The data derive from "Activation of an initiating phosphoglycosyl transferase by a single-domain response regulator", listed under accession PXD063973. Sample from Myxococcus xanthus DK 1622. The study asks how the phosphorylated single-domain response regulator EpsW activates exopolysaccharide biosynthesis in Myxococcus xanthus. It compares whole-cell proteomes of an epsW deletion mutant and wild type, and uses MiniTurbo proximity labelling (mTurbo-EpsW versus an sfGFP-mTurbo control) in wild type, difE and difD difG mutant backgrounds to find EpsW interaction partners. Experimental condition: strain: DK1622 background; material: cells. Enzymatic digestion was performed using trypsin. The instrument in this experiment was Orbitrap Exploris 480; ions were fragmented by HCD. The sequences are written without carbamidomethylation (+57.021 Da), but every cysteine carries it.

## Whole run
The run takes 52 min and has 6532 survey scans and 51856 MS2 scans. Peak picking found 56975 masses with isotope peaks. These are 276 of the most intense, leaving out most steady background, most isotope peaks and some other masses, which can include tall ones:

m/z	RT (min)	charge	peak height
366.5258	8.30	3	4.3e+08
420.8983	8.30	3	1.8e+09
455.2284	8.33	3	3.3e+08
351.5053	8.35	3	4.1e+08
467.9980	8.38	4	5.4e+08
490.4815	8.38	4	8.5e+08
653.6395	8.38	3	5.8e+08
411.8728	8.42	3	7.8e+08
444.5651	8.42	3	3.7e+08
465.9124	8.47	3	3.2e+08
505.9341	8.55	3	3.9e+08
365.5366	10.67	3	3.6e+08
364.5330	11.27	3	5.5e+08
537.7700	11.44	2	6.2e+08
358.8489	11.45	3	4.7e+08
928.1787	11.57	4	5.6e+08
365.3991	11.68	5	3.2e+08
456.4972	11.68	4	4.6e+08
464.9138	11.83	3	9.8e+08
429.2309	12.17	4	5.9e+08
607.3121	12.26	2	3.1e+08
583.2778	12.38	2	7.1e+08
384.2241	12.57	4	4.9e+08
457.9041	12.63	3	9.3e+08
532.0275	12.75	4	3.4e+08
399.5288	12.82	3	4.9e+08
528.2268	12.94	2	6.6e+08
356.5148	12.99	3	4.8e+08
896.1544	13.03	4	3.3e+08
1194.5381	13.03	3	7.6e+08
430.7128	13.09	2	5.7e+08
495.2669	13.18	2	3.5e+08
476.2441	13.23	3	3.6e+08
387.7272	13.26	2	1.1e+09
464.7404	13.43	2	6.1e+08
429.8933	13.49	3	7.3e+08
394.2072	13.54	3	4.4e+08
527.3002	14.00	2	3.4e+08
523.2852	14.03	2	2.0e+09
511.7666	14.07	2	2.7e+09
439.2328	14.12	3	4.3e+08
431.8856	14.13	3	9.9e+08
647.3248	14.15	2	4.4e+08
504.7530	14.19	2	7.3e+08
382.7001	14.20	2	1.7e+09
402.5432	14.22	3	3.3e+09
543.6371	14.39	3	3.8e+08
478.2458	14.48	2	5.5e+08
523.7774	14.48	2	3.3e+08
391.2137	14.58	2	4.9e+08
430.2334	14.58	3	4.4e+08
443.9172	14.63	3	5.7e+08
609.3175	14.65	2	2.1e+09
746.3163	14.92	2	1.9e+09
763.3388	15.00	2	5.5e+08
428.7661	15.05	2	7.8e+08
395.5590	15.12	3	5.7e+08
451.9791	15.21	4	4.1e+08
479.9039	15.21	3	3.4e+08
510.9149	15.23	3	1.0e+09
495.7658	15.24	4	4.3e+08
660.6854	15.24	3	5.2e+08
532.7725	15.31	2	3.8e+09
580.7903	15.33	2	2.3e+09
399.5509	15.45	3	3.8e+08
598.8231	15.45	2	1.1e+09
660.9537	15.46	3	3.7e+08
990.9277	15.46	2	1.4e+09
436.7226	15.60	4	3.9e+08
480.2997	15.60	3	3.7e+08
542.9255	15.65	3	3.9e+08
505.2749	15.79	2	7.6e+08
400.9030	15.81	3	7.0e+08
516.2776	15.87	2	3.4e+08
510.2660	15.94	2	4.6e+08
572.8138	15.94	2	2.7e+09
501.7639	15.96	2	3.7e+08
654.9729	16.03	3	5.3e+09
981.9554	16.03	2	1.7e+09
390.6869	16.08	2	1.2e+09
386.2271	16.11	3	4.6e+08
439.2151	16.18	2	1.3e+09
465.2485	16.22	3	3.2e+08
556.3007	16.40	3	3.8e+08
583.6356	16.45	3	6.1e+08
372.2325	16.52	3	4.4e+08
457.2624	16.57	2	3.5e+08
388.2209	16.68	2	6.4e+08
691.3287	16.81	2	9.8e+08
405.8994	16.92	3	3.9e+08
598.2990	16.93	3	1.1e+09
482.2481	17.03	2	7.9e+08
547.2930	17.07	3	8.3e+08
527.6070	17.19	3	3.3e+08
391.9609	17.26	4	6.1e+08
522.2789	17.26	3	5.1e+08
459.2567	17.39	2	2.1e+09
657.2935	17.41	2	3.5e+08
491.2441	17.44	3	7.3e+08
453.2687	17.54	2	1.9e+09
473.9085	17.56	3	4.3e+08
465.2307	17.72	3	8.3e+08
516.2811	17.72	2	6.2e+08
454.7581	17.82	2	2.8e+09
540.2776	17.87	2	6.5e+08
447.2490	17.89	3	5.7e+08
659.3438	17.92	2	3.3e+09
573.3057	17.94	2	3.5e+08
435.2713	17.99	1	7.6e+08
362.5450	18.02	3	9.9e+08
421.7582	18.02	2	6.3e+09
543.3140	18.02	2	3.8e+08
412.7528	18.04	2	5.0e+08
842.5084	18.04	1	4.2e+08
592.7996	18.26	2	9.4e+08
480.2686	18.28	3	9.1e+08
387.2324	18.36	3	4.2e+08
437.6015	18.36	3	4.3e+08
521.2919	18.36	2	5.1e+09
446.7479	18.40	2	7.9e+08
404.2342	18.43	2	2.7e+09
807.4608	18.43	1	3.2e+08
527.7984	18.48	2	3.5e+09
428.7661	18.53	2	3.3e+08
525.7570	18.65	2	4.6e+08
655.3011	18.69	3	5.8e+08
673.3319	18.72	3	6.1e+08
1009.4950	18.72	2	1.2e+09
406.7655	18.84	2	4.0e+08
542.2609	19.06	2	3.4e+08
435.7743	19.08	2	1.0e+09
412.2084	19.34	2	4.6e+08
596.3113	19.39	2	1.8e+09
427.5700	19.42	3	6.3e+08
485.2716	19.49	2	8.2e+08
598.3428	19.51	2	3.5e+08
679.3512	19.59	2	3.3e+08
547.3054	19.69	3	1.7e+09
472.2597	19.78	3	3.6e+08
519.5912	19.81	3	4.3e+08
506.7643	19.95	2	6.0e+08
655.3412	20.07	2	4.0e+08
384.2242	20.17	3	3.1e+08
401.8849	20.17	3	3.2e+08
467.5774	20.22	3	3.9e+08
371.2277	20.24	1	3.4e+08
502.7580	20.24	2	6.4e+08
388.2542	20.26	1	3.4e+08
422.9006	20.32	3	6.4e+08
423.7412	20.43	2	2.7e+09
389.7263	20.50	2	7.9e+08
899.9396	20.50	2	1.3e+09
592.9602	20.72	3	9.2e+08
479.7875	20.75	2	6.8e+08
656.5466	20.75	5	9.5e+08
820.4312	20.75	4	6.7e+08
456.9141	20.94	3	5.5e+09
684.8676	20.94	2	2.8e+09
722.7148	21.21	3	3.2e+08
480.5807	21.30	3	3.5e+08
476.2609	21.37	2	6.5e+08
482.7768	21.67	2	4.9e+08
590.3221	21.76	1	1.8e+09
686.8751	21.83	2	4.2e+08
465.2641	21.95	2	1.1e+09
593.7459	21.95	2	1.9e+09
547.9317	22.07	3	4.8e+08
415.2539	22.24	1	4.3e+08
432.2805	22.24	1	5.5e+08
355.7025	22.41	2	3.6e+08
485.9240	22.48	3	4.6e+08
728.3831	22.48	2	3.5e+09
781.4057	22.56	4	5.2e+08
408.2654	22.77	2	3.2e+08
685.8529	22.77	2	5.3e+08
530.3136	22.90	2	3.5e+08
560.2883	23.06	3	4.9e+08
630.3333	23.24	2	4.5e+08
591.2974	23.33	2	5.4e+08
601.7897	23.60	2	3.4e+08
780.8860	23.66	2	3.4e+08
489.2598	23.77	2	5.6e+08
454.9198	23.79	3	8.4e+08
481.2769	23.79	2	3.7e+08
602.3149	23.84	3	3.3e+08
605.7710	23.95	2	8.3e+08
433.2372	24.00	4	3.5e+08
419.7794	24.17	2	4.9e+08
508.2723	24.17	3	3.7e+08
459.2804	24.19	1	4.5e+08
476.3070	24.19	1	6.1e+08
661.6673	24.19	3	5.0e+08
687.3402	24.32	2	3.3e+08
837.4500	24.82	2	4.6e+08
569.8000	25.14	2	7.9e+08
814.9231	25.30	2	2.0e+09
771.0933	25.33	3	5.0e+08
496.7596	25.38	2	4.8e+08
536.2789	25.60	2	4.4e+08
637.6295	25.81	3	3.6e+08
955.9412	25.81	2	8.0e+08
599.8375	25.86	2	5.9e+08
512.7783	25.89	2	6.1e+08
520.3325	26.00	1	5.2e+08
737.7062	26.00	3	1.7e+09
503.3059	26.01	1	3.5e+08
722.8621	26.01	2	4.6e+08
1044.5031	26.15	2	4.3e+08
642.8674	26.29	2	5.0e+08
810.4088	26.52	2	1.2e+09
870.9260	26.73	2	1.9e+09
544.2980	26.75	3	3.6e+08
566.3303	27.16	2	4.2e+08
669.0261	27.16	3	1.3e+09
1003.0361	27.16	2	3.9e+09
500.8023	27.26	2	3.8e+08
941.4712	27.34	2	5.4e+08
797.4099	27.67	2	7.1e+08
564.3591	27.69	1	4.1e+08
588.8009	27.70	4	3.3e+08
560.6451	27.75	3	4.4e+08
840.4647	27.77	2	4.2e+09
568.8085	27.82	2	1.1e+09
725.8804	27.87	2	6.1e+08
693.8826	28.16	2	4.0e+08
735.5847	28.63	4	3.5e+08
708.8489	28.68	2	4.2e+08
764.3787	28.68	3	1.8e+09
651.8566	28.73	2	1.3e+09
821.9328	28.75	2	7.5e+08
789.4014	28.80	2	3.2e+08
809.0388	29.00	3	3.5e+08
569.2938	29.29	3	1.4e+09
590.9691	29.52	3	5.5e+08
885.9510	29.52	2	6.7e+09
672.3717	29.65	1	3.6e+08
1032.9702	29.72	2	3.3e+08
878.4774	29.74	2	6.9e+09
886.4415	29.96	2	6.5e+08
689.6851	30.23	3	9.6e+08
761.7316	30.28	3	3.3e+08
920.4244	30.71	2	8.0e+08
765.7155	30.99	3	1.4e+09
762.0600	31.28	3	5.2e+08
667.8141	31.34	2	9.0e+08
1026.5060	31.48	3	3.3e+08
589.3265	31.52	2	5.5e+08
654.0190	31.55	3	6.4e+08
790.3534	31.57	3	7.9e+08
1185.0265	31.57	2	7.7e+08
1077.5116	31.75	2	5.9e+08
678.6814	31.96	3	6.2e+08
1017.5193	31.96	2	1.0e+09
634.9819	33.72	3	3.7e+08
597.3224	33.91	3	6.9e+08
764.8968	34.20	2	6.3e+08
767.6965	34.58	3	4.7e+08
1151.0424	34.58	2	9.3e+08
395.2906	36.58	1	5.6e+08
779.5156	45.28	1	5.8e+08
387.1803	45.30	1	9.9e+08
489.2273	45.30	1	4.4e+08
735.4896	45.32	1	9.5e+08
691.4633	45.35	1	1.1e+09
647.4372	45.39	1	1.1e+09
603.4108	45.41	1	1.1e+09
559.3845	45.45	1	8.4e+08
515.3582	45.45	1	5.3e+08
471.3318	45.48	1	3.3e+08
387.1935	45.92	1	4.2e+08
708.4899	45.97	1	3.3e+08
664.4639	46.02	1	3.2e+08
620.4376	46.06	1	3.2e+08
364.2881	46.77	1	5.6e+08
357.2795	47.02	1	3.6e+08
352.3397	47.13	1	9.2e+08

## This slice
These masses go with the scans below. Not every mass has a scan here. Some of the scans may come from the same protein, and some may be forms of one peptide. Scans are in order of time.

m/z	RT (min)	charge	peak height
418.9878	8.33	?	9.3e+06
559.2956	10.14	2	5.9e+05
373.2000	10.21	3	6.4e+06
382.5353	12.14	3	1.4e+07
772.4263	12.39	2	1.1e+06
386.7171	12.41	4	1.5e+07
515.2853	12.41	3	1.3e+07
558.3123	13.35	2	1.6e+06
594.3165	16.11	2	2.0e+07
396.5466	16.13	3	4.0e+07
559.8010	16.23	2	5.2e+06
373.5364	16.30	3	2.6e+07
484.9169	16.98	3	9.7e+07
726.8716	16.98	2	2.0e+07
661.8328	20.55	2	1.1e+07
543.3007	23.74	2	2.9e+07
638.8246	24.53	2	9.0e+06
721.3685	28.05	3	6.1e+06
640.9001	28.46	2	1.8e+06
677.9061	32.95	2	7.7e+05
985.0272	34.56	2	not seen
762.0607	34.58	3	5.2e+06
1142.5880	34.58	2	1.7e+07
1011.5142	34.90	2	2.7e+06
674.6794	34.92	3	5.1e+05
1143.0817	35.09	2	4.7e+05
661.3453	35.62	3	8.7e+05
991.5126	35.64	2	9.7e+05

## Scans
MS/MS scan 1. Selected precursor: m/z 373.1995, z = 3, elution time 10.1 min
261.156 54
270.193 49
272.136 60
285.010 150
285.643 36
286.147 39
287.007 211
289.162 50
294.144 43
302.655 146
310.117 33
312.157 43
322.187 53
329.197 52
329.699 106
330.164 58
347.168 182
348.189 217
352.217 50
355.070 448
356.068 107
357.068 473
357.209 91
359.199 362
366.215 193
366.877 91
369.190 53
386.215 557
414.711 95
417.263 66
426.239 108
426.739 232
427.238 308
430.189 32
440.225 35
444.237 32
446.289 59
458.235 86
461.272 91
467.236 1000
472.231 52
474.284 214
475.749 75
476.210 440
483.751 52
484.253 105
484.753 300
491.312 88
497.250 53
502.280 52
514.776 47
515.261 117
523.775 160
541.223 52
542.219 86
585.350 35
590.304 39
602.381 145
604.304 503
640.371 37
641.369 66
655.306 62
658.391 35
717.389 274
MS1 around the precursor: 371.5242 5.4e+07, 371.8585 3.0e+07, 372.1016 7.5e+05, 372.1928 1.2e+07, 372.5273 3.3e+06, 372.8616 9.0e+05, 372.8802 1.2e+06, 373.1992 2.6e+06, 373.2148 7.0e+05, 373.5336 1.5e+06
Best match: ALSEIKEGDR (prob. 99%)
Source protein: Ribosomal protein S1 family protein (MXAN_3559, Q1D6H1)
Identified fragments:
272.136: y2-H2O
294.144: y5-NH3²⁺
302.655: y5²⁺
312.157: LSE-H2O internal
330.164: LSE internal
347.168: y3
359.199: y6²⁺
386.215: b7²⁺
414.711: y7-H2O²⁺
458.235: y8-H2O²⁺
467.236: y8²⁺
476.210: y4
514.776: y9-H2O²⁺
515.261: y9-NH3²⁺
523.775: y9²⁺
604.304: y5
717.389: y6

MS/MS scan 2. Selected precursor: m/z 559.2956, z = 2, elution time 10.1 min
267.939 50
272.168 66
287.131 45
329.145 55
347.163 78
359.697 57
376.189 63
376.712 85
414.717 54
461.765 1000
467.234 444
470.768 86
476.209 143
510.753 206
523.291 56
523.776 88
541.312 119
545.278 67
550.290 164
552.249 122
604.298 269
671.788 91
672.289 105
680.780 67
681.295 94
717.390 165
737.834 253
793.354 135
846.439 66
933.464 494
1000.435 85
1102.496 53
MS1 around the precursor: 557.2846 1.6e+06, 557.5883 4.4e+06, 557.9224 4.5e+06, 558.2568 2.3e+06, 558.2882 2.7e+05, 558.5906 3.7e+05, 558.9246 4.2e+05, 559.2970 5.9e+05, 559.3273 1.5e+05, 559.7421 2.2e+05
Same neutral mass as scan 1, in a different charge state and at about the same time. The peaks in common include that scan's y3, y4, y5, y6, y8²⁺ and y9²⁺.
Best match: ALSEIKEGDR (prob. 99%)
Source protein: Ribosomal protein S1 family protein (MXAN_3559, Q1D6H1)
Identified fragments:
347.163: y3
414.717: y7-H2O²⁺
467.234: y8²⁺
476.209: y4
523.776: y9²⁺
550.290: p-H2O²⁺
604.298: y5
717.390: y6
846.439: y7
933.464: y8

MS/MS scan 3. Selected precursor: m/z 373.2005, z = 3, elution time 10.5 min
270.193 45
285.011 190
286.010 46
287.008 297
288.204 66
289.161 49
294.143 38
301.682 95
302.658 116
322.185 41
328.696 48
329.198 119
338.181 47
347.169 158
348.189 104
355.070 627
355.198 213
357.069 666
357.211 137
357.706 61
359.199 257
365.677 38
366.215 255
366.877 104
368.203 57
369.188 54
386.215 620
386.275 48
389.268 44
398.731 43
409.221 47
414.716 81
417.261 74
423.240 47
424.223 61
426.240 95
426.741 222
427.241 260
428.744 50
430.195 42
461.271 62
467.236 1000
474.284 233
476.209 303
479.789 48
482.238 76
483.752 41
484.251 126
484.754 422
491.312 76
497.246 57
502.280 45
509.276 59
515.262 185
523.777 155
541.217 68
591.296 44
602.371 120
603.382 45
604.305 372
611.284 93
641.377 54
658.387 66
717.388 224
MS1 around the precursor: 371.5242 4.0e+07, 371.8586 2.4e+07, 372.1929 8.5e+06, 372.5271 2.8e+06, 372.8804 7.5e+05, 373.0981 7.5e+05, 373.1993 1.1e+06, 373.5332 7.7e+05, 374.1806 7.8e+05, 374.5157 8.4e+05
Same precursor as scan 1 and at about the same time. The peaks in common include scan 1's y3, y4, y5, y5²⁺, y6, y6²⁺, y8²⁺ and y9²⁺.
Best match: ALSEIKEGDR (prob. 99%)
Source protein: Ribosomal protein S1 family protein (MXAN_3559, Q1D6H1)
Identified fragments:
294.143: y5-NH3²⁺
302.658: y5²⁺
347.169: y3
359.199: y6²⁺
386.215: b7²⁺
414.716: y7-H2O²⁺
430.195: KEGD internal
467.236: y8²⁺
476.209: y4
515.262: y9-NH3²⁺
523.777: y9²⁺
604.305: y5
717.388: y6

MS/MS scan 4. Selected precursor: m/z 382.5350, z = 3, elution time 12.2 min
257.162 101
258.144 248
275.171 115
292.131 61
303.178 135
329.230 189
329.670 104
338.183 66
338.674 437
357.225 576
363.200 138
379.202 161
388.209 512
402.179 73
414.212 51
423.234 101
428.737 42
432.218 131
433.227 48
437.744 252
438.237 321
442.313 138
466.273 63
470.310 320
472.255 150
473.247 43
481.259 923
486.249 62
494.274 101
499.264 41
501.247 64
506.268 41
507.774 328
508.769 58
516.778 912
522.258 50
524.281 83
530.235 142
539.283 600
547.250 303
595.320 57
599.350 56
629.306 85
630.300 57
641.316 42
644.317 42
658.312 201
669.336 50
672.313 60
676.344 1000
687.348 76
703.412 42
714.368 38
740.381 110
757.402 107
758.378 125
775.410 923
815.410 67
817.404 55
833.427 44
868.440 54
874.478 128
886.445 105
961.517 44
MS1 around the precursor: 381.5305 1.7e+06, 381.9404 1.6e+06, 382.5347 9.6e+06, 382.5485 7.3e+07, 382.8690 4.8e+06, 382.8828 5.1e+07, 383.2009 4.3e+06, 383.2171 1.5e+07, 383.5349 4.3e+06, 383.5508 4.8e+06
Best match: RSLLEDEQR (prob. 98%)
Source protein: Ribosomal protein S1 family protein (MXAN_3559, Q1D6H1)
Identified fragments:
303.178: y2
329.230: a3
357.225: b3
414.212: y3-H2O
432.218: y3
442.313: a4
470.310: b4
486.249: b8²⁺
547.250: y4
599.350: b5
714.368: b6

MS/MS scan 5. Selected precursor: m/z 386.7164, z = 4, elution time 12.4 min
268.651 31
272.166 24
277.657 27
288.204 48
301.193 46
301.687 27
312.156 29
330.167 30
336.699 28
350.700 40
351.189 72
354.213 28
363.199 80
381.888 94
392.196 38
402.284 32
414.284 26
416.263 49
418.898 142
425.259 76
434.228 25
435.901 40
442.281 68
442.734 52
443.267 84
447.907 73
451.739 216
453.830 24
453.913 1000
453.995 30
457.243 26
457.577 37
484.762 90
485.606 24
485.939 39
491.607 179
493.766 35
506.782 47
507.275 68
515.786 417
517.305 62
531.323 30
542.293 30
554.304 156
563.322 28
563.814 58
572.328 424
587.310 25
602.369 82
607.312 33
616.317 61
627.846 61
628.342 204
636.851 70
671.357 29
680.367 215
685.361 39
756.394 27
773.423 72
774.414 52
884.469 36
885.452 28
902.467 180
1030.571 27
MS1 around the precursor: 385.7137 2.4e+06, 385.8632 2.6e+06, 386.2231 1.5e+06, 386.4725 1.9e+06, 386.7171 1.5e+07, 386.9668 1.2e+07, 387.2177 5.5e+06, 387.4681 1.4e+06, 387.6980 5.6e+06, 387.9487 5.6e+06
Compared with scan 3, the neutral mass is about 426.26 Da heavier. Moved by the same mass, divided by the ion's charge: that scan's y3 to 773.423 (y7 here), y4 to 902.467 (y8 here), y5 to 1030.571 (y9 here), y5²⁺ to 515.786 (y9²⁺ here), y6²⁺ to 572.328 (y10²⁺ here).
Best match: ALSEIKEGDRLQGK (prob. 99%)
Source protein: Ribosomal protein S1 family protein (MXAN_3559, Q1D6H1)
Identified fragments:
301.193: y5²⁺
312.156: LSE-H2O internal
330.167: LSE internal
381.888: y10³⁺
442.734: y8-H2O²⁺
451.739: y8²⁺
453.913: y12³⁺
491.607: y13³⁺
506.782: y9-H2O²⁺
507.275: y9-NH3²⁺
515.786: y9²⁺
563.322: y10-H2O²⁺
563.814: y10-NH3²⁺
572.328: y10²⁺
627.846: y11-H2O²⁺
628.342: y11-NH3²⁺
636.851: y11²⁺
671.357: y12-H2O²⁺
680.367: y12²⁺
756.394: y7-NH3
773.423: y7
885.452: y8-NH3
902.467: y8
1030.571: y9

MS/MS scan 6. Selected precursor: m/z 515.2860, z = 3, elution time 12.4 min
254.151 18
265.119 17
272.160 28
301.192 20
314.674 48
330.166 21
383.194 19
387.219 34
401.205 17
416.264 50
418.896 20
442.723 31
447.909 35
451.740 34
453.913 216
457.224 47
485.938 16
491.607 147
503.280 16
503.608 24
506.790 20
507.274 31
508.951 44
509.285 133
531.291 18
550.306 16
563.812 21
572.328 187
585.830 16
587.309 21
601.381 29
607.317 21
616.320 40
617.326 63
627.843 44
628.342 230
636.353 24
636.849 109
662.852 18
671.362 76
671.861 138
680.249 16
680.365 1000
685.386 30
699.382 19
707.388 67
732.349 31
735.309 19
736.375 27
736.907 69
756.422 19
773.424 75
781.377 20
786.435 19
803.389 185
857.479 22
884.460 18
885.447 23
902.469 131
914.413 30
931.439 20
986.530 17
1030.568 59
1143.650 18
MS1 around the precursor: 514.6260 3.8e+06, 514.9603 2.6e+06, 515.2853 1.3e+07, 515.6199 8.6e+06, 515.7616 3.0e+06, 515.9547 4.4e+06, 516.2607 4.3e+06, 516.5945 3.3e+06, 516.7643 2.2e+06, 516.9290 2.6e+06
The same neutral mass as scan 5, in a different charge state and at about the same time. Recurring here: scan 5's y8, y8²⁺, y9, y10²⁺, y11²⁺, y12²⁺, y12³⁺ and y13³⁺.
Best match: ALSEIKEGDRLQGK (prob. 99%)
Source protein: Ribosomal protein S1 family protein (MXAN_3559, Q1D6H1)
Identified fragments:
254.151: b3-H2O
272.160: b3
301.192: y5²⁺
330.166: LSE internal
383.194: b4-H2O
387.219: y7²⁺
401.205: b4
451.740: y8²⁺
453.913: y12³⁺
491.607: y13³⁺
507.274: y9-NH3²⁺
509.285: p-H2O³⁺
563.812: y10-NH3²⁺
572.328: y10²⁺
601.381: y5
627.843: y11-H2O²⁺
628.342: y11-NH3²⁺
636.849: y11²⁺
671.362: y12-H2O²⁺
671.861: y12-NH3²⁺
680.365: y12²⁺
699.382: b13²⁺
736.907: y13²⁺
773.424: y7
884.460: y8-H2O
885.447: y8-NH3
902.469: y8
1030.568: y9
1143.650: y10
Probable co-eluting peptide: KAATALETKPDGLAR, 3+, precursor 514.63. Ions: y4 416.264, y5 531.291, b7 685.386, b8 786.435, y8 857.479, y9 986.530

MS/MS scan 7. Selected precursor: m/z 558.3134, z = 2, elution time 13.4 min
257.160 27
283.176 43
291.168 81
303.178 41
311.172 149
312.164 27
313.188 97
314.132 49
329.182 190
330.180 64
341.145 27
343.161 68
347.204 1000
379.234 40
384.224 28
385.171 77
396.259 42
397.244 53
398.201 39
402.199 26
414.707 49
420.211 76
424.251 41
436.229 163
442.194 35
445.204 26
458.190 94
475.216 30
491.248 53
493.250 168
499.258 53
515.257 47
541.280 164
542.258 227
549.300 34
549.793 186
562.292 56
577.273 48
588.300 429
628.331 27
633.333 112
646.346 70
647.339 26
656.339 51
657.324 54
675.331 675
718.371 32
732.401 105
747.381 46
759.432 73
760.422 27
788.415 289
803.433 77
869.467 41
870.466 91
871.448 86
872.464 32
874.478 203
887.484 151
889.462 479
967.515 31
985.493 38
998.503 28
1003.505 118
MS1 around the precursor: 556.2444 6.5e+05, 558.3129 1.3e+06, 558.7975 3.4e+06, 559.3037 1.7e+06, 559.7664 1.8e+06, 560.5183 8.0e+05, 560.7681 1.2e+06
Best match: LQAAVAAASTGR (prob. 99%)
Source protein: ImpA N-terminal domain-containing protein (MXAN_4806, Q1D306)
Identified fragments:
313.188: b3
384.224: b4
491.248: y5
493.250: y11-NH3²⁺
549.300: p-H2O²⁺
549.793: p-NH3²⁺
562.292: y6
633.333: y7
732.401: y8
803.433: y9
874.478: y10
985.493: y11-NH3

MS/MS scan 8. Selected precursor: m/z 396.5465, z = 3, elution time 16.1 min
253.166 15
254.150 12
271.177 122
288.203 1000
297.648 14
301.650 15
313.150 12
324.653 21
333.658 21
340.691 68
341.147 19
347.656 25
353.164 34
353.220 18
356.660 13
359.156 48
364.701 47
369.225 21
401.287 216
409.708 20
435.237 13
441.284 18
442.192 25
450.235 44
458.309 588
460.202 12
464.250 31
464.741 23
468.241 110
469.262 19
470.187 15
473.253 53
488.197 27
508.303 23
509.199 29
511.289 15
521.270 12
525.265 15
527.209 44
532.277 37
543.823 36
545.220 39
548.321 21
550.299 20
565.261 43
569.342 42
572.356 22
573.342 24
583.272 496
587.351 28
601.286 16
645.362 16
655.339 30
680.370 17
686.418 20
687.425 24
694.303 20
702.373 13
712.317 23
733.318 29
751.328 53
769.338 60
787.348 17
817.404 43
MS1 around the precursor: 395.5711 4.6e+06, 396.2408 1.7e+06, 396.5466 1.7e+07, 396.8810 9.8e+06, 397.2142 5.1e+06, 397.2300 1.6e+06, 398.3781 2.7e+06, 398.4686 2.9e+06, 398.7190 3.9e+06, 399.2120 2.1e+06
Best match: ELKDDEGILR (prob. 99%)
Source protein: Ribosomal protein S1 family protein (MXAN_3559, Q1D6H1)
Identified fragments:
271.177: y2-NH3
288.203: y2
353.220: b3-H2O
356.660: b6-H2O²⁺
359.156: KDD internal
401.287: y3
441.284: y4-NH3
458.309: y4
464.250: y8-H2O²⁺
464.741: y8-NH3²⁺
468.241: b4-H2O
473.253: y8²⁺
488.197: KDDE internal
569.342: y5-H2O
583.272: b5-H2O
587.351: y5
601.286: b5
702.373: y6
712.317: b6-H2O
769.338: b7-H2O
787.348: b7
817.404: y7

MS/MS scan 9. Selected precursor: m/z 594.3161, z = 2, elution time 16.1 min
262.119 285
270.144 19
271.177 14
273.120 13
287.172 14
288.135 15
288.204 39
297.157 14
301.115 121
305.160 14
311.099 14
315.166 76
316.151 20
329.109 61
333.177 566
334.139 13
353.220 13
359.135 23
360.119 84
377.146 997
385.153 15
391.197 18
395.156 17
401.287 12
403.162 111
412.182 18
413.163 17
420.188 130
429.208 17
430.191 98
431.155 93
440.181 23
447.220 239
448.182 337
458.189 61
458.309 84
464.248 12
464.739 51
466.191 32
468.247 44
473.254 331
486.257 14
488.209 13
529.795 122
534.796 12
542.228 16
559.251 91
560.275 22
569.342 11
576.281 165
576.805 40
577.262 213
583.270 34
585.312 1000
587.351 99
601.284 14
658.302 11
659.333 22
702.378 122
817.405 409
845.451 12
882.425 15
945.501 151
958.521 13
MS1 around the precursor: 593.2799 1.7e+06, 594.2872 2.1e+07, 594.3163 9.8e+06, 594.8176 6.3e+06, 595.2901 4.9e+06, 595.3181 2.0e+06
The same neutral mass as scan 8, in a different charge state and at about the same time. Recurring here: that scan's b5, y2, y3, y4, y5, y6, y7 and y8²⁺.
Best match: ELKDDEGILR (prob. 99%)
Source protein: Ribosomal protein S1 family protein (MXAN_3559, Q1D6H1)
Identified fragments:
271.177: y2-NH3
288.204: y2
353.220: b3-H2O
401.287: y3
458.309: y4
464.248: y8-H2O²⁺
464.739: y8-NH3²⁺
468.247: b4-H2O
473.254: y8²⁺
486.257: b4
529.795: y9²⁺
569.342: y5-H2O
583.270: b5-H2O
585.312: p-H2O²⁺
587.351: y5
601.284: b5
702.378: y6
817.405: y7
882.425: b8-H2O
945.501: y8

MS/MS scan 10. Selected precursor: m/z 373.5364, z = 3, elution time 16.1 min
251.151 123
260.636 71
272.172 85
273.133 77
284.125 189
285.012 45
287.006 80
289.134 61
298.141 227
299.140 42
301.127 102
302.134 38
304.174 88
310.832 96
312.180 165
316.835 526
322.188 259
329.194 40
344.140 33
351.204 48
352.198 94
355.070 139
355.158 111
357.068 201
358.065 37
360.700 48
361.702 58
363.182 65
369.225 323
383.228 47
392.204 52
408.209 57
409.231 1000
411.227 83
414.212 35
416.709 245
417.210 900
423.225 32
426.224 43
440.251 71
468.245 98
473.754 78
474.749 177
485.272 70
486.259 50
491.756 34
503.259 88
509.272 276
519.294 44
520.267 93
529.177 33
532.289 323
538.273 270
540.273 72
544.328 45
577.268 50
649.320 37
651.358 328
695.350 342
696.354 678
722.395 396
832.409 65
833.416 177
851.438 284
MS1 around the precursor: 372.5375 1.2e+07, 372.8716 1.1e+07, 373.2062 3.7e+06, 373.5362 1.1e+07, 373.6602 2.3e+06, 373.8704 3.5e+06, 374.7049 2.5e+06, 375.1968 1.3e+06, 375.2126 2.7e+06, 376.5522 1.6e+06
Best match: LGPEALEPHR (prob. 99%)
Source protein: Energy-dependent translational throttle protein EttA (mac1, Q1DEU5)
Identified fragments:
260.636: y4-H2O²⁺
284.125: GPE internal
298.141: PEA internal
312.180: y2
316.835: y8³⁺
361.702: y6²⁺
392.204: y3-NH3
409.231: y3
411.227: PEAL internal
426.224: y7²⁺
440.251: a5
468.245: b5
474.749: y8²⁺
503.259: y9²⁺
520.267: y4-H2O
538.273: y4
651.358: y5
722.395: y6
851.438: y7
Probable co-eluting peptide: VAIHYYPPR, 3+, precursor 372.54. Ions: y2 272.172, y3 369.225, y4 532.289, y5 695.350, y6 832.409

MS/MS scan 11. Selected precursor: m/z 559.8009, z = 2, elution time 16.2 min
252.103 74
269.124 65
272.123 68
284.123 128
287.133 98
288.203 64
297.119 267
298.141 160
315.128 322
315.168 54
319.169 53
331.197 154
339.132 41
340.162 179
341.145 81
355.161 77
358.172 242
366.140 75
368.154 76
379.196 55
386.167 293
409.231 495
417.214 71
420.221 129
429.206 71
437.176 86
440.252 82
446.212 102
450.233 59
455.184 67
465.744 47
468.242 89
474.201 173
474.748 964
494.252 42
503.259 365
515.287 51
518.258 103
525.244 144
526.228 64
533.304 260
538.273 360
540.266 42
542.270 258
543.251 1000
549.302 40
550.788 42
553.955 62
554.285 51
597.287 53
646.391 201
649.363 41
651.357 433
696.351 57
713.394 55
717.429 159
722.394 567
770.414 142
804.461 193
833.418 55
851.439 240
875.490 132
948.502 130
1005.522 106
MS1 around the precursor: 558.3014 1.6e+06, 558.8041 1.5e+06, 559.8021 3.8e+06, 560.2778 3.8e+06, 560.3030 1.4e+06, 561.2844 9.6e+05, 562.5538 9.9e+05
Same neutral mass as scan 10, in a different charge state and at about the same time. Shared peaks include scan 10's b5, y3, y4, y5, y6, y7, y8²⁺ and y9²⁺.
Best match: LGPEALEPHR (prob. 99%)
Source protein: Energy-dependent translational throttle protein EttA (mac1, Q1DEU5)
Identified fragments:
284.123: GPE internal
298.141: PEA internal
355.161: GPEA internal
379.196: b4-H2O
409.231: y3
417.214: y7-H2O²⁺
440.252: a5
450.233: b5-H2O
465.744: y8-H2O²⁺
468.242: b5
474.748: y8²⁺
494.252: y9-H2O²⁺
503.259: y9²⁺
538.273: y4
540.266: PEALE internal
651.357: y5
722.394: y6
851.439: y7
Probable co-eluting peptide: ENASAIITGSR, 2+, precursor 559.80. Ions: b3 315.128, y4 420.221, y5 533.304, y6 646.391, y7 717.429, y8 804.461, y9 875.490

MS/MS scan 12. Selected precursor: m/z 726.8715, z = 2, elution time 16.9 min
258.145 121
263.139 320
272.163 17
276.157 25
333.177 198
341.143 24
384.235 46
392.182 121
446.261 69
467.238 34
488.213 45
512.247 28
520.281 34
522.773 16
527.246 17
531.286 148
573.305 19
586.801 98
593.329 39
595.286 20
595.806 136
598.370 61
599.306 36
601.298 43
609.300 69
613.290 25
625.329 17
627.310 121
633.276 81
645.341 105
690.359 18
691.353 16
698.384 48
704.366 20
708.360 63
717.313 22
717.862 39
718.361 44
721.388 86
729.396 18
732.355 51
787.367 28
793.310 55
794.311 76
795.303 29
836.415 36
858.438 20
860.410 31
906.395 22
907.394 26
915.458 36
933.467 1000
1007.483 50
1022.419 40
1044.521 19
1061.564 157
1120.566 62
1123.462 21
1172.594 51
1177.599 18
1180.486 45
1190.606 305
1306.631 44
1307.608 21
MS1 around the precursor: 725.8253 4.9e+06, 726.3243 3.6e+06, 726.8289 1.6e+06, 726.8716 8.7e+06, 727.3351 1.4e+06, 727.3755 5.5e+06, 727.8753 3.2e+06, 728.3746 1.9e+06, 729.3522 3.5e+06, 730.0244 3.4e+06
Best match: YVEKPDQFIGEK (prob. 99%)
Source protein: Ribosomal protein S1 family protein (MXAN_3559, Q1D6H1)
Identified fragments:
258.145: y2-H2O
263.139: b2
276.157: y2
333.177: y3
341.143: PDQ internal
392.182: b3
446.261: y4
467.238: y8²⁺
488.213: PDQF internal
520.281: b4
522.773: y9-NH3²⁺
531.286: y9²⁺
586.801: y10-H2O²⁺
593.329: y5
595.806: y10²⁺
601.298: PDQFI internal
645.341: y11²⁺
704.366: y6-NH3
717.862: p-H2O²⁺
718.361: p-NH3²⁺
721.388: y6
732.355: b6
836.415: y7
860.410: b7
915.458: y8-H2O
933.467: y8
1007.483: b8
1061.564: y9
1120.566: b9
1172.594: y10-H2O
1177.599: b10
1190.606: y10
1306.631: b11
Probable co-eluting peptide: TGLGTDICPSCNR, 2+, precursor 725.83. Ions: b3 272.163, y5 633.276, y6 793.310, y7 906.395

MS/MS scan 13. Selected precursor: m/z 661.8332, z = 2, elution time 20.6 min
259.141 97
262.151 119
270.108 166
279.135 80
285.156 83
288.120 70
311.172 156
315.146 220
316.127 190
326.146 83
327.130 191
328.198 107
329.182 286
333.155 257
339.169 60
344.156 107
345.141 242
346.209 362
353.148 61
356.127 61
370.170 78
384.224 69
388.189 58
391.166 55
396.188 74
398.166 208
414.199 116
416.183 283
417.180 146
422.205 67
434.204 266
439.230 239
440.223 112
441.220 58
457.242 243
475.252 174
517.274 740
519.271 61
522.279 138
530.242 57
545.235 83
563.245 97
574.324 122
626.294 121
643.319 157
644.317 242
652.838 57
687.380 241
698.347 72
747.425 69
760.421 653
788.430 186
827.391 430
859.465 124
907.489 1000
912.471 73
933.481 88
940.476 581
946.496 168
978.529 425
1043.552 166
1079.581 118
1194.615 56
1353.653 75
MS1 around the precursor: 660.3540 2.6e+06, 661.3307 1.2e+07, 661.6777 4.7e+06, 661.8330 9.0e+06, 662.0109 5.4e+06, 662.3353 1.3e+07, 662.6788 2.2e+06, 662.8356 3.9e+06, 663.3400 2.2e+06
Best match: GADTAFVSVEGAAK (prob. 99%)
Source protein: Ribosomal protein S1 family protein (MXAN_3559, Q1D6H1)
Identified fragments:
270.108: ADT-H2O internal
288.120: ADT internal
327.130: b4-H2O
328.198: y4-H2O
329.182: y4-NH3
345.141: b4
346.209: y4
398.166: b5-H2O
416.183: b5
457.242: y5-H2O
475.252: y5
545.235: b6-H2O
563.245: b6
574.324: y6
760.421: y8
907.489: y9
978.529: y10
1079.581: y11

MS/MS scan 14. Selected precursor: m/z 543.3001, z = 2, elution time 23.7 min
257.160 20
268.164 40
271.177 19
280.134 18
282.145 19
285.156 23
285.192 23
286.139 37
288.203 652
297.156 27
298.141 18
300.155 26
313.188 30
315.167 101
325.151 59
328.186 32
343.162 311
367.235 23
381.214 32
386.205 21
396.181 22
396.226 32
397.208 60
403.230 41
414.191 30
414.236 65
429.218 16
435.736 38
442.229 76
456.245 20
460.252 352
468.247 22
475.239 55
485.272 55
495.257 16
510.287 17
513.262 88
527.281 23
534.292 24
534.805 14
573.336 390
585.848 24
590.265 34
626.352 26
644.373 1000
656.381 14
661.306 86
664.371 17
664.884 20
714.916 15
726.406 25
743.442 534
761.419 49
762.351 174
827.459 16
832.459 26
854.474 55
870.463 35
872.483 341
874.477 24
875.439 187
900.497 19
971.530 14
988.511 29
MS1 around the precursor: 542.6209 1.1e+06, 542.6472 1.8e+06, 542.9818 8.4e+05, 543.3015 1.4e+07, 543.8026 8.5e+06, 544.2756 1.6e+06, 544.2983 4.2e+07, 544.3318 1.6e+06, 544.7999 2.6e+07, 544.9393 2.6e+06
Best match: GGVEVAIGDIR (prob. 99%)
Source protein: Ribosomal protein S1 family protein (MXAN_3559, Q1D6H1)
Identified fragments:
271.177: y2-NH3
282.145: EVA-H2O internal
286.139: GVE internal
288.203: y2
300.155: EVA internal
315.167: a4
325.151: b4-H2O
328.186: VEV internal
343.162: b4
386.205: y3-NH3
403.230: y3
414.236: a5
442.229: b5
460.252: y4
485.272: a6
495.257: b6-H2O
513.262: b6
534.292: p-H2O²⁺
573.336: y5
626.352: b7
644.373: y6
743.442: y7
854.474: y8-H2O
872.483: y8
Probable co-eluting peptide: VLLTADGGWR, 2+, precursor 544.30. Ions: y4 475.239, y5 590.265, y6 661.306, y7 762.351, y8 875.439

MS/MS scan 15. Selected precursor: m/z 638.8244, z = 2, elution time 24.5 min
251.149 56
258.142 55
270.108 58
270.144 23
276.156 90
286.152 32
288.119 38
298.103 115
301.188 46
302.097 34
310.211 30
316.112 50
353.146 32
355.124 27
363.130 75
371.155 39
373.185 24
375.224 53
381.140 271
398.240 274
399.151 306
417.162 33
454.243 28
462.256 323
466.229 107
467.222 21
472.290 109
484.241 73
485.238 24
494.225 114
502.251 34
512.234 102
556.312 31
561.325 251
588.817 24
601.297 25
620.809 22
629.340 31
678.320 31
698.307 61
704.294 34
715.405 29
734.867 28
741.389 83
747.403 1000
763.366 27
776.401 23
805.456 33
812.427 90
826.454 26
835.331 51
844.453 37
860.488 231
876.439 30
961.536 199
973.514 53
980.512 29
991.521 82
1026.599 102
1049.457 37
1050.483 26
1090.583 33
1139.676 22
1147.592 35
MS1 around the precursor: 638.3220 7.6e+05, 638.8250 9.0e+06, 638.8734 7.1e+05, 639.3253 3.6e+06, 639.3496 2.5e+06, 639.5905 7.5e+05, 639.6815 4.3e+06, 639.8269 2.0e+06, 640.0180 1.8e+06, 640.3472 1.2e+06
Best match: EGETIWVSVEK (prob. 99%)
Source protein: Ribosomal protein S1 family protein (MXAN_3559, Q1D6H1)
Identified fragments:
258.142: y2-H2O
276.156: y2
286.152: WV internal
288.119: a3
298.103: b3-H2O
316.112: b3
373.185: WVS internal
375.224: y3
399.151: b4-H2O
417.162: b4
462.256: y4
512.234: b5-H2O
561.325: y5
747.403: y6
860.488: y7
961.536: y8
1090.583: y9
1147.592: y10
Probable co-eluting peptide: EFTKPIAGFIAGQSAPPGK, 3+, precursor 639.35. Ions: y3 301.188, y4 398.240, y6 556.312, y8 741.389, y9 812.427, b8 844.453, b9 991.521

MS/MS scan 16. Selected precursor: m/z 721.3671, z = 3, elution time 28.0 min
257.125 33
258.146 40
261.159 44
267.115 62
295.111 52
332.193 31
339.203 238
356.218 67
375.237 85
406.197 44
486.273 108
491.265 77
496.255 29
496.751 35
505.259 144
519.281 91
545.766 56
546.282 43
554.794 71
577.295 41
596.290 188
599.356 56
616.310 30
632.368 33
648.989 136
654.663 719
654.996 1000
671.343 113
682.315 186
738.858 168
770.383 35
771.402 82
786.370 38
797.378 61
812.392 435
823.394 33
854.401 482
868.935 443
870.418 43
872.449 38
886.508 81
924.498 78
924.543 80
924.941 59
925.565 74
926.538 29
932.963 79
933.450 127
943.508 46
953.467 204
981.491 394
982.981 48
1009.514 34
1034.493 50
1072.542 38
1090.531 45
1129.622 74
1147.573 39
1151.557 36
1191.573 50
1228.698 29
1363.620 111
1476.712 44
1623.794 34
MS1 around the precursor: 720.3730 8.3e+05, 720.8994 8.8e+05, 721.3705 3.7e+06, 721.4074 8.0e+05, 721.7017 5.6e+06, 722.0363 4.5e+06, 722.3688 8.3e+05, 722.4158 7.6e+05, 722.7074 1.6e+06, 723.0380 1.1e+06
Best match: TVPQIFIGDTHVGGYSDLSR (prob. 99%)
Source protein: Glutaredoxin (MXAN_4896, Q1D2S0)
Identified fragments:
261.159: IF internal
339.203: PQI internal
375.237: y3
486.273: PQIF internal
545.766: y10²⁺
577.295: y5
596.290: y11²⁺
599.356: PQIFI internal
654.663: y18³⁺
654.996: y18³⁺ iso1
682.315: y13²⁺
738.858: y14²⁺
797.378: y7
812.392: y15²⁺
854.401: y8
868.935: y16²⁺
932.963: y17²⁺
953.467: y9
981.491: y18²⁺
1090.531: y10
1191.573: y11
1363.620: y13
1476.712: y14
1623.794: y15

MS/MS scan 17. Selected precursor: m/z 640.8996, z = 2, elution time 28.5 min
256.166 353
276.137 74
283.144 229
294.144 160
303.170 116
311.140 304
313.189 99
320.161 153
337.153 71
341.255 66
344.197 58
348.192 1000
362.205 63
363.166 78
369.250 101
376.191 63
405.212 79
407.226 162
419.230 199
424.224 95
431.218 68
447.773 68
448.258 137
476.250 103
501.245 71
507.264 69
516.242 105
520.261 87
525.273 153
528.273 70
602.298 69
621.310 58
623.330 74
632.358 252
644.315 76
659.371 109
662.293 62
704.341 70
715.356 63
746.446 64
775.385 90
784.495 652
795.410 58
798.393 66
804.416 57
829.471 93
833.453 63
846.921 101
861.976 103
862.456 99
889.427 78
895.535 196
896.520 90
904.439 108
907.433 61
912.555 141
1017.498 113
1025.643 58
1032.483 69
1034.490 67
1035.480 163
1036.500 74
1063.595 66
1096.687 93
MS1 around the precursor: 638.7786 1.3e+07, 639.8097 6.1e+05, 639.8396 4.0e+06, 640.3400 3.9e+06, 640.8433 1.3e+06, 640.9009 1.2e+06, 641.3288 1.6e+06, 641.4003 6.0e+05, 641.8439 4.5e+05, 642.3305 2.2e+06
Best match: ALAIQPIVLQSK (prob. 90%)
Source protein: Lipoprotein, BMP family (MXAN_5711, Q1D0H4)
Identified fragments:
256.166: b3
313.189: AIQ internal
341.255: a4
344.197: y3-H2O
362.205: y3
369.250: b4
447.773: y8-H2O²⁺
784.495: y7
895.535: y8-NH3
912.555: y8
1025.643: y9
1096.687: y10

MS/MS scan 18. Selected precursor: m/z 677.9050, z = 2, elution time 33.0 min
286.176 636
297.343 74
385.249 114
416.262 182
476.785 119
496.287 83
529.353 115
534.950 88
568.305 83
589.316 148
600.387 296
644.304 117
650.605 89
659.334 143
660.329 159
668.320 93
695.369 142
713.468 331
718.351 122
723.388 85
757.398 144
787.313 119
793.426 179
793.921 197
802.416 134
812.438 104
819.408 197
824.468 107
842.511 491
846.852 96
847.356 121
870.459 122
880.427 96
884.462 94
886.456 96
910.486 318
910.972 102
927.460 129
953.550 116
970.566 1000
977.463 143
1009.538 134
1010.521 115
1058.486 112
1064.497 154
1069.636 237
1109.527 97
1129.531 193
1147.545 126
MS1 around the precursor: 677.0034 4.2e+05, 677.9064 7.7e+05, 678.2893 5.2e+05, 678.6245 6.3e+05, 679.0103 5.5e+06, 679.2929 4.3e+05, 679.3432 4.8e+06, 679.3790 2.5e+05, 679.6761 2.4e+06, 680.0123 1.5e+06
Best match: TALVQELAIQLR (prob. 99%)
Source protein: ImpA N-terminal domain-containing protein (MXAN_4806, Q1D306)
Identified fragments:
286.176: b3
385.249: b4
416.262: y3
476.785: y8-H2O²⁺
600.387: y5
713.468: y6
842.511: y7
953.550: y8-NH3
970.566: y8
1069.636: y9

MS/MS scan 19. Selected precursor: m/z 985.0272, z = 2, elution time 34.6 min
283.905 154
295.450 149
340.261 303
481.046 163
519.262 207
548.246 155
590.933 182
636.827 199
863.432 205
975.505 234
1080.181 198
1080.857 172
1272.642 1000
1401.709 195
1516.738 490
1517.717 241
Best match: LLLLDEPTNDLDVETLR (prob. 90%)
Source protein: Energy-dependent translational throttle protein EttA (mac1, Q1DEU5)
Identified fragments:
340.261: b3
636.827: y11²⁺
863.432: y15-NH3²⁺
1272.642: y11
1401.709: y12
1516.738: y13

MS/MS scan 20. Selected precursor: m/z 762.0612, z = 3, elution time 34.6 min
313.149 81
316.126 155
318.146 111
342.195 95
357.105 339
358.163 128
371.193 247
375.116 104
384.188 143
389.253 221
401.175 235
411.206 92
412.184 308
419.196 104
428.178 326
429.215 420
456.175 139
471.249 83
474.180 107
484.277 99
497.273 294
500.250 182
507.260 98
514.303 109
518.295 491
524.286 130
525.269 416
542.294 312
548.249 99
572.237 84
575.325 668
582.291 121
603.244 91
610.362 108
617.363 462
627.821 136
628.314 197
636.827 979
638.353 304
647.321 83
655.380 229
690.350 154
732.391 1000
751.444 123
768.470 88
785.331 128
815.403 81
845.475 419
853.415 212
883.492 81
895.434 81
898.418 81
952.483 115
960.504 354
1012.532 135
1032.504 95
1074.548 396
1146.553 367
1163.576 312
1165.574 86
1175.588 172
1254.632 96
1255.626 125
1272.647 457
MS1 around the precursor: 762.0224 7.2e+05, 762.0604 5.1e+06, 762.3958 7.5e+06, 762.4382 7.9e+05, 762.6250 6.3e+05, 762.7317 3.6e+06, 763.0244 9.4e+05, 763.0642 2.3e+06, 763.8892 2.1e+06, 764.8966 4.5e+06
Against scan 19, the neutral mass is about 315.12 Da heavier. Recurring here: scan 19's y11 and y11²⁺. Shifted by that mass: that scan's b3 to 655.380 (b7 here).
Best match: SGGNLLLLDEPTNDLDVETLR (prob. 99%)
Source protein: Energy-dependent translational throttle protein EttA (mac1, Q1DEU5)
Identified fragments:
313.149: PTN internal
316.126: b4
358.163: LDE internal
389.253: y3
412.184: b5-NH3
428.178: PTND internal
429.215: b5
471.249: LLDE internal
514.303: a6
518.295: y4
524.286: b6-H2O
525.269: b6-NH3
542.294: b6
617.363: y5
627.821: y11-H2O²⁺
628.314: y11-NH3²⁺
636.827: y11²⁺
638.353: b7-NH3
655.380: b7
732.391: y6
751.444: b8-NH3
768.470: b8
815.403: y14²⁺
845.475: y7
883.492: b9
960.504: y8
1012.532: b10
1074.548: y9
1175.588: y10
1254.632: y11-H2O
1255.626: y11-NH3
1272.647: y11

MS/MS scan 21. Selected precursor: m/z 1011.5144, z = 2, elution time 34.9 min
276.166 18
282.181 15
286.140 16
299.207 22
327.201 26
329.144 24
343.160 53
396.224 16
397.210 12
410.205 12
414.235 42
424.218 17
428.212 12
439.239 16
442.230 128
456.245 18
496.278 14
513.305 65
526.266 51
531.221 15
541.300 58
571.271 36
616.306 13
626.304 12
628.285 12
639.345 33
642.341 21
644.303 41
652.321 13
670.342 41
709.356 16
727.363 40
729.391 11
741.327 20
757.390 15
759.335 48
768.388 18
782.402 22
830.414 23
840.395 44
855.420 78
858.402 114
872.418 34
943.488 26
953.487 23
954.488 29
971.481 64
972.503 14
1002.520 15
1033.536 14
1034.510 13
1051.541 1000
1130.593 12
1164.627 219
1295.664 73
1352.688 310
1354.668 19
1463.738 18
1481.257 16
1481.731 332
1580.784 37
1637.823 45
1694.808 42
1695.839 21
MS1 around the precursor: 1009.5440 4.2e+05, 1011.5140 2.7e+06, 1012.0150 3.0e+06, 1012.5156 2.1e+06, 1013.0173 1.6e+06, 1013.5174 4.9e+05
Best match: VDLGGVEGMIPVSELSYTR (prob. 99%)
Source protein: Ribosomal protein S1 family protein (MXAN_3559, Q1D6H1)
Identified fragments:
276.166: y2
286.140: DLG internal
327.201: LGGV internal
343.160: DLGG internal
414.235: a5
424.218: b5-H2O
442.230: b5
513.305: a6
526.266: y4
541.300: b6
639.345: y5
642.341: a7
670.342: b7
709.356: b8-H2O
727.363: b8
768.388: y6
840.395: b9-H2O
855.420: y7
858.402: b9
943.488: a10
954.488: y8
971.481: b10
1033.536: y9-H2O
1034.510: y9-NH3
1051.541: y9
1164.627: y10
1295.664: y11
1352.688: y12
1481.731: y13
1580.784: y14
1637.823: y15

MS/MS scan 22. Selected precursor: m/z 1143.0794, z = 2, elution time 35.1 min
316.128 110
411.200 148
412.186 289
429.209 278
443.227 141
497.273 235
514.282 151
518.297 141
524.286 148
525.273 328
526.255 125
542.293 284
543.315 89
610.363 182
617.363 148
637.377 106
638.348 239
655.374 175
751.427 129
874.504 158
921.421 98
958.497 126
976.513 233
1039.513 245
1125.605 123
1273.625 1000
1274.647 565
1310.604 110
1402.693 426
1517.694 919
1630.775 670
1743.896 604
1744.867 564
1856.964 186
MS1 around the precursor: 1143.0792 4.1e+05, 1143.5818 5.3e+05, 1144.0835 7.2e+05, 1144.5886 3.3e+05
Against scan 20, the neutral mass is about 0.98 Da heavier. Recurring here: scan 20's b4, b5, b6, b7, y4 and y5. Shifted by that mass: scan 20's y11 to 1273.625.
Best match: SGGNLLLLDEPTN[Deamidated]DLDVETLR (prob. 75%)
Source protein: Energy-dependent translational throttle protein EttA (mac1, Q1DEU5), if the peptide is right
Identified fragments:
316.128: b4
411.200: b5-H2O
412.186: b5-NH3
429.209: b5
518.297: y4
524.286: b6-H2O
525.273: b6-NH3
542.293: b6
617.363: y5
637.377: b7-H2O
638.348: b7-NH3
655.374: b7
751.427: b8-NH3
976.513: y17-H2O²⁺
1273.625: y11
1402.693: y12
1517.694: y13
1630.775: y14
1743.896: y15
1856.964: y16

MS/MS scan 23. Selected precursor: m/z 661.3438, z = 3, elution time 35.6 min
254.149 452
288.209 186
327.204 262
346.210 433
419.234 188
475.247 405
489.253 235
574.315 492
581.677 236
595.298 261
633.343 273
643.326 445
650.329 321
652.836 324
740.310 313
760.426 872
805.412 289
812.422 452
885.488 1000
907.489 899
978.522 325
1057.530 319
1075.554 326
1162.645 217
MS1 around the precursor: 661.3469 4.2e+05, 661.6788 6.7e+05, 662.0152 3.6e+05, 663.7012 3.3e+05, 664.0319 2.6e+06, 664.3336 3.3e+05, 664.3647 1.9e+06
Relative to scan 13, this peptide measures about 659.36 Da heavier. Recurring here: scan 13's y4, y5, y6, y8, y9 and y10. Moved by the same mass: that scan's b5 to 1075.554 (b11 here).
Best match: GTIFQLGADTAFVSVEGAAK (prob. 90%)
Source protein: Ribosomal protein S1 family protein (MXAN_3559, Q1D6H1)
Identified fragments:
254.149: b3-H2O
346.210: y4
419.234: b4
475.247: y5
574.315: y6
652.836: y14-H2O²⁺
760.426: y8
907.489: y9
978.522: y10
1057.530: b11-H2O
1075.554: b11

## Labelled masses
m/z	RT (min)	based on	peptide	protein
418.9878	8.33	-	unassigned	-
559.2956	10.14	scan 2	ALSEIKEGDR	Ribosomal protein S1 family protein (Q1D6H1)
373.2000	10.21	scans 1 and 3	ALSEIKEGDR	Ribosomal protein S1 family protein (Q1D6H1)
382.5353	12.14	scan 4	RSLLEDEQR	Ribosomal protein S1 family protein (Q1D6H1)
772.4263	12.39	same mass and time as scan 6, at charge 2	ALSEIKEGDRLQGK	Ribosomal protein S1 family protein (Q1D6H1)
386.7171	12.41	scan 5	ALSEIKEGDRLQGK	Ribosomal protein S1 family protein (Q1D6H1)
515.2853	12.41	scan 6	ALSEIKEGDRLQGK	Ribosomal protein S1 family protein (Q1D6H1)
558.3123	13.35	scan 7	LQAAVAAASTGR	ImpA N-terminal domain-containing protein (Q1D306)
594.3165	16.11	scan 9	ELKDDEGILR	Ribosomal protein S1 family protein (Q1D6H1)
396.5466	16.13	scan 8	ELKDDEGILR	Ribosomal protein S1 family protein (Q1D6H1)
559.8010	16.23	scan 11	LGPEALEPHR	mac1
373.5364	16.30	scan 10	LGPEALEPHR	mac1
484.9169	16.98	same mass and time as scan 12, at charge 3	YVEKPDQFIGEK	Ribosomal protein S1 family protein (Q1D6H1)
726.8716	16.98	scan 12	YVEKPDQFIGEK	Ribosomal protein S1 family protein (Q1D6H1)
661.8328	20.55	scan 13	GADTAFVSVEGAAK	Ribosomal protein S1 family protein (Q1D6H1)
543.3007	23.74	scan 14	GGVEVAIGDIR	Ribosomal protein S1 family protein (Q1D6H1)
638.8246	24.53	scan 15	EGETIWVSVEK	Ribosomal protein S1 family protein (Q1D6H1)
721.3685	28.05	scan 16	TVPQIFIGDTHVGGYSDLSR	Glutaredoxin (Q1D2S0)
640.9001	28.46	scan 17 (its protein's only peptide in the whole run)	ALAIQPIVLQSK	Lipoprotein, BMP family (Q1D0H4) (rests on one peptide)
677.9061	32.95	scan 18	TALVQELAIQLR	ImpA N-terminal domain-containing protein (Q1D306)
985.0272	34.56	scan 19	LLLLDEPTNDLDVETLR	mac1
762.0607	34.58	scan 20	SGGNLLLLDEPTNDLDVETLR	mac1
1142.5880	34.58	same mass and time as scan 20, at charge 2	SGGNLLLLDEPTNDLDVETLR	mac1
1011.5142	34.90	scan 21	VDLGGVEGMIPVSELSYTR	Ribosomal protein S1 family protein (Q1D6H1)
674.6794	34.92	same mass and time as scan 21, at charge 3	VDLGGVEGMIPVSELSYTR	Ribosomal protein S1 family protein (Q1D6H1)
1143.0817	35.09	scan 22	SGGNLLLLDEPTN[Deamidated]DLDVETLR (uncertain)	mac1, if the peptide is right
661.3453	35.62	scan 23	GTIFQLGADTAFVSVEGAAK	Ribosomal protein S1 family protein (Q1D6H1)
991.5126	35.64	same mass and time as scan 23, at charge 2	GTIFQLGADTAFVSVEGAAK	Ribosomal protein S1 family protein (Q1D6H1)

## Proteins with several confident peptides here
- Scans 1, 2, 3, 4, 5, 6, 8, 9, 12, 13, 14, 15, 21 and 23: 10 peptides of Ribosomal protein S1 family protein (MXAN_3559, Q1D6H1). These scans cover residues 80-99, 108-117, 172-182, 194-205, 223-231, 261-279, 332-345 and 385-395 of its 548 residues.
- Scans 7 and 18: 2 peptides of ImpA N-terminal domain-containing protein (MXAN_4806, Q1D306). These scans cover residues 473-484 and 572-583 of its 674 residues.
- Scans 10, 11, 19 and 20: 3 peptides of Energy-dependent translational throttle protein EttA (mac1, Q1DEU5). These scans cover residues 464-484 and 541-550 of its 559 residues. Scan 22 may belong here too.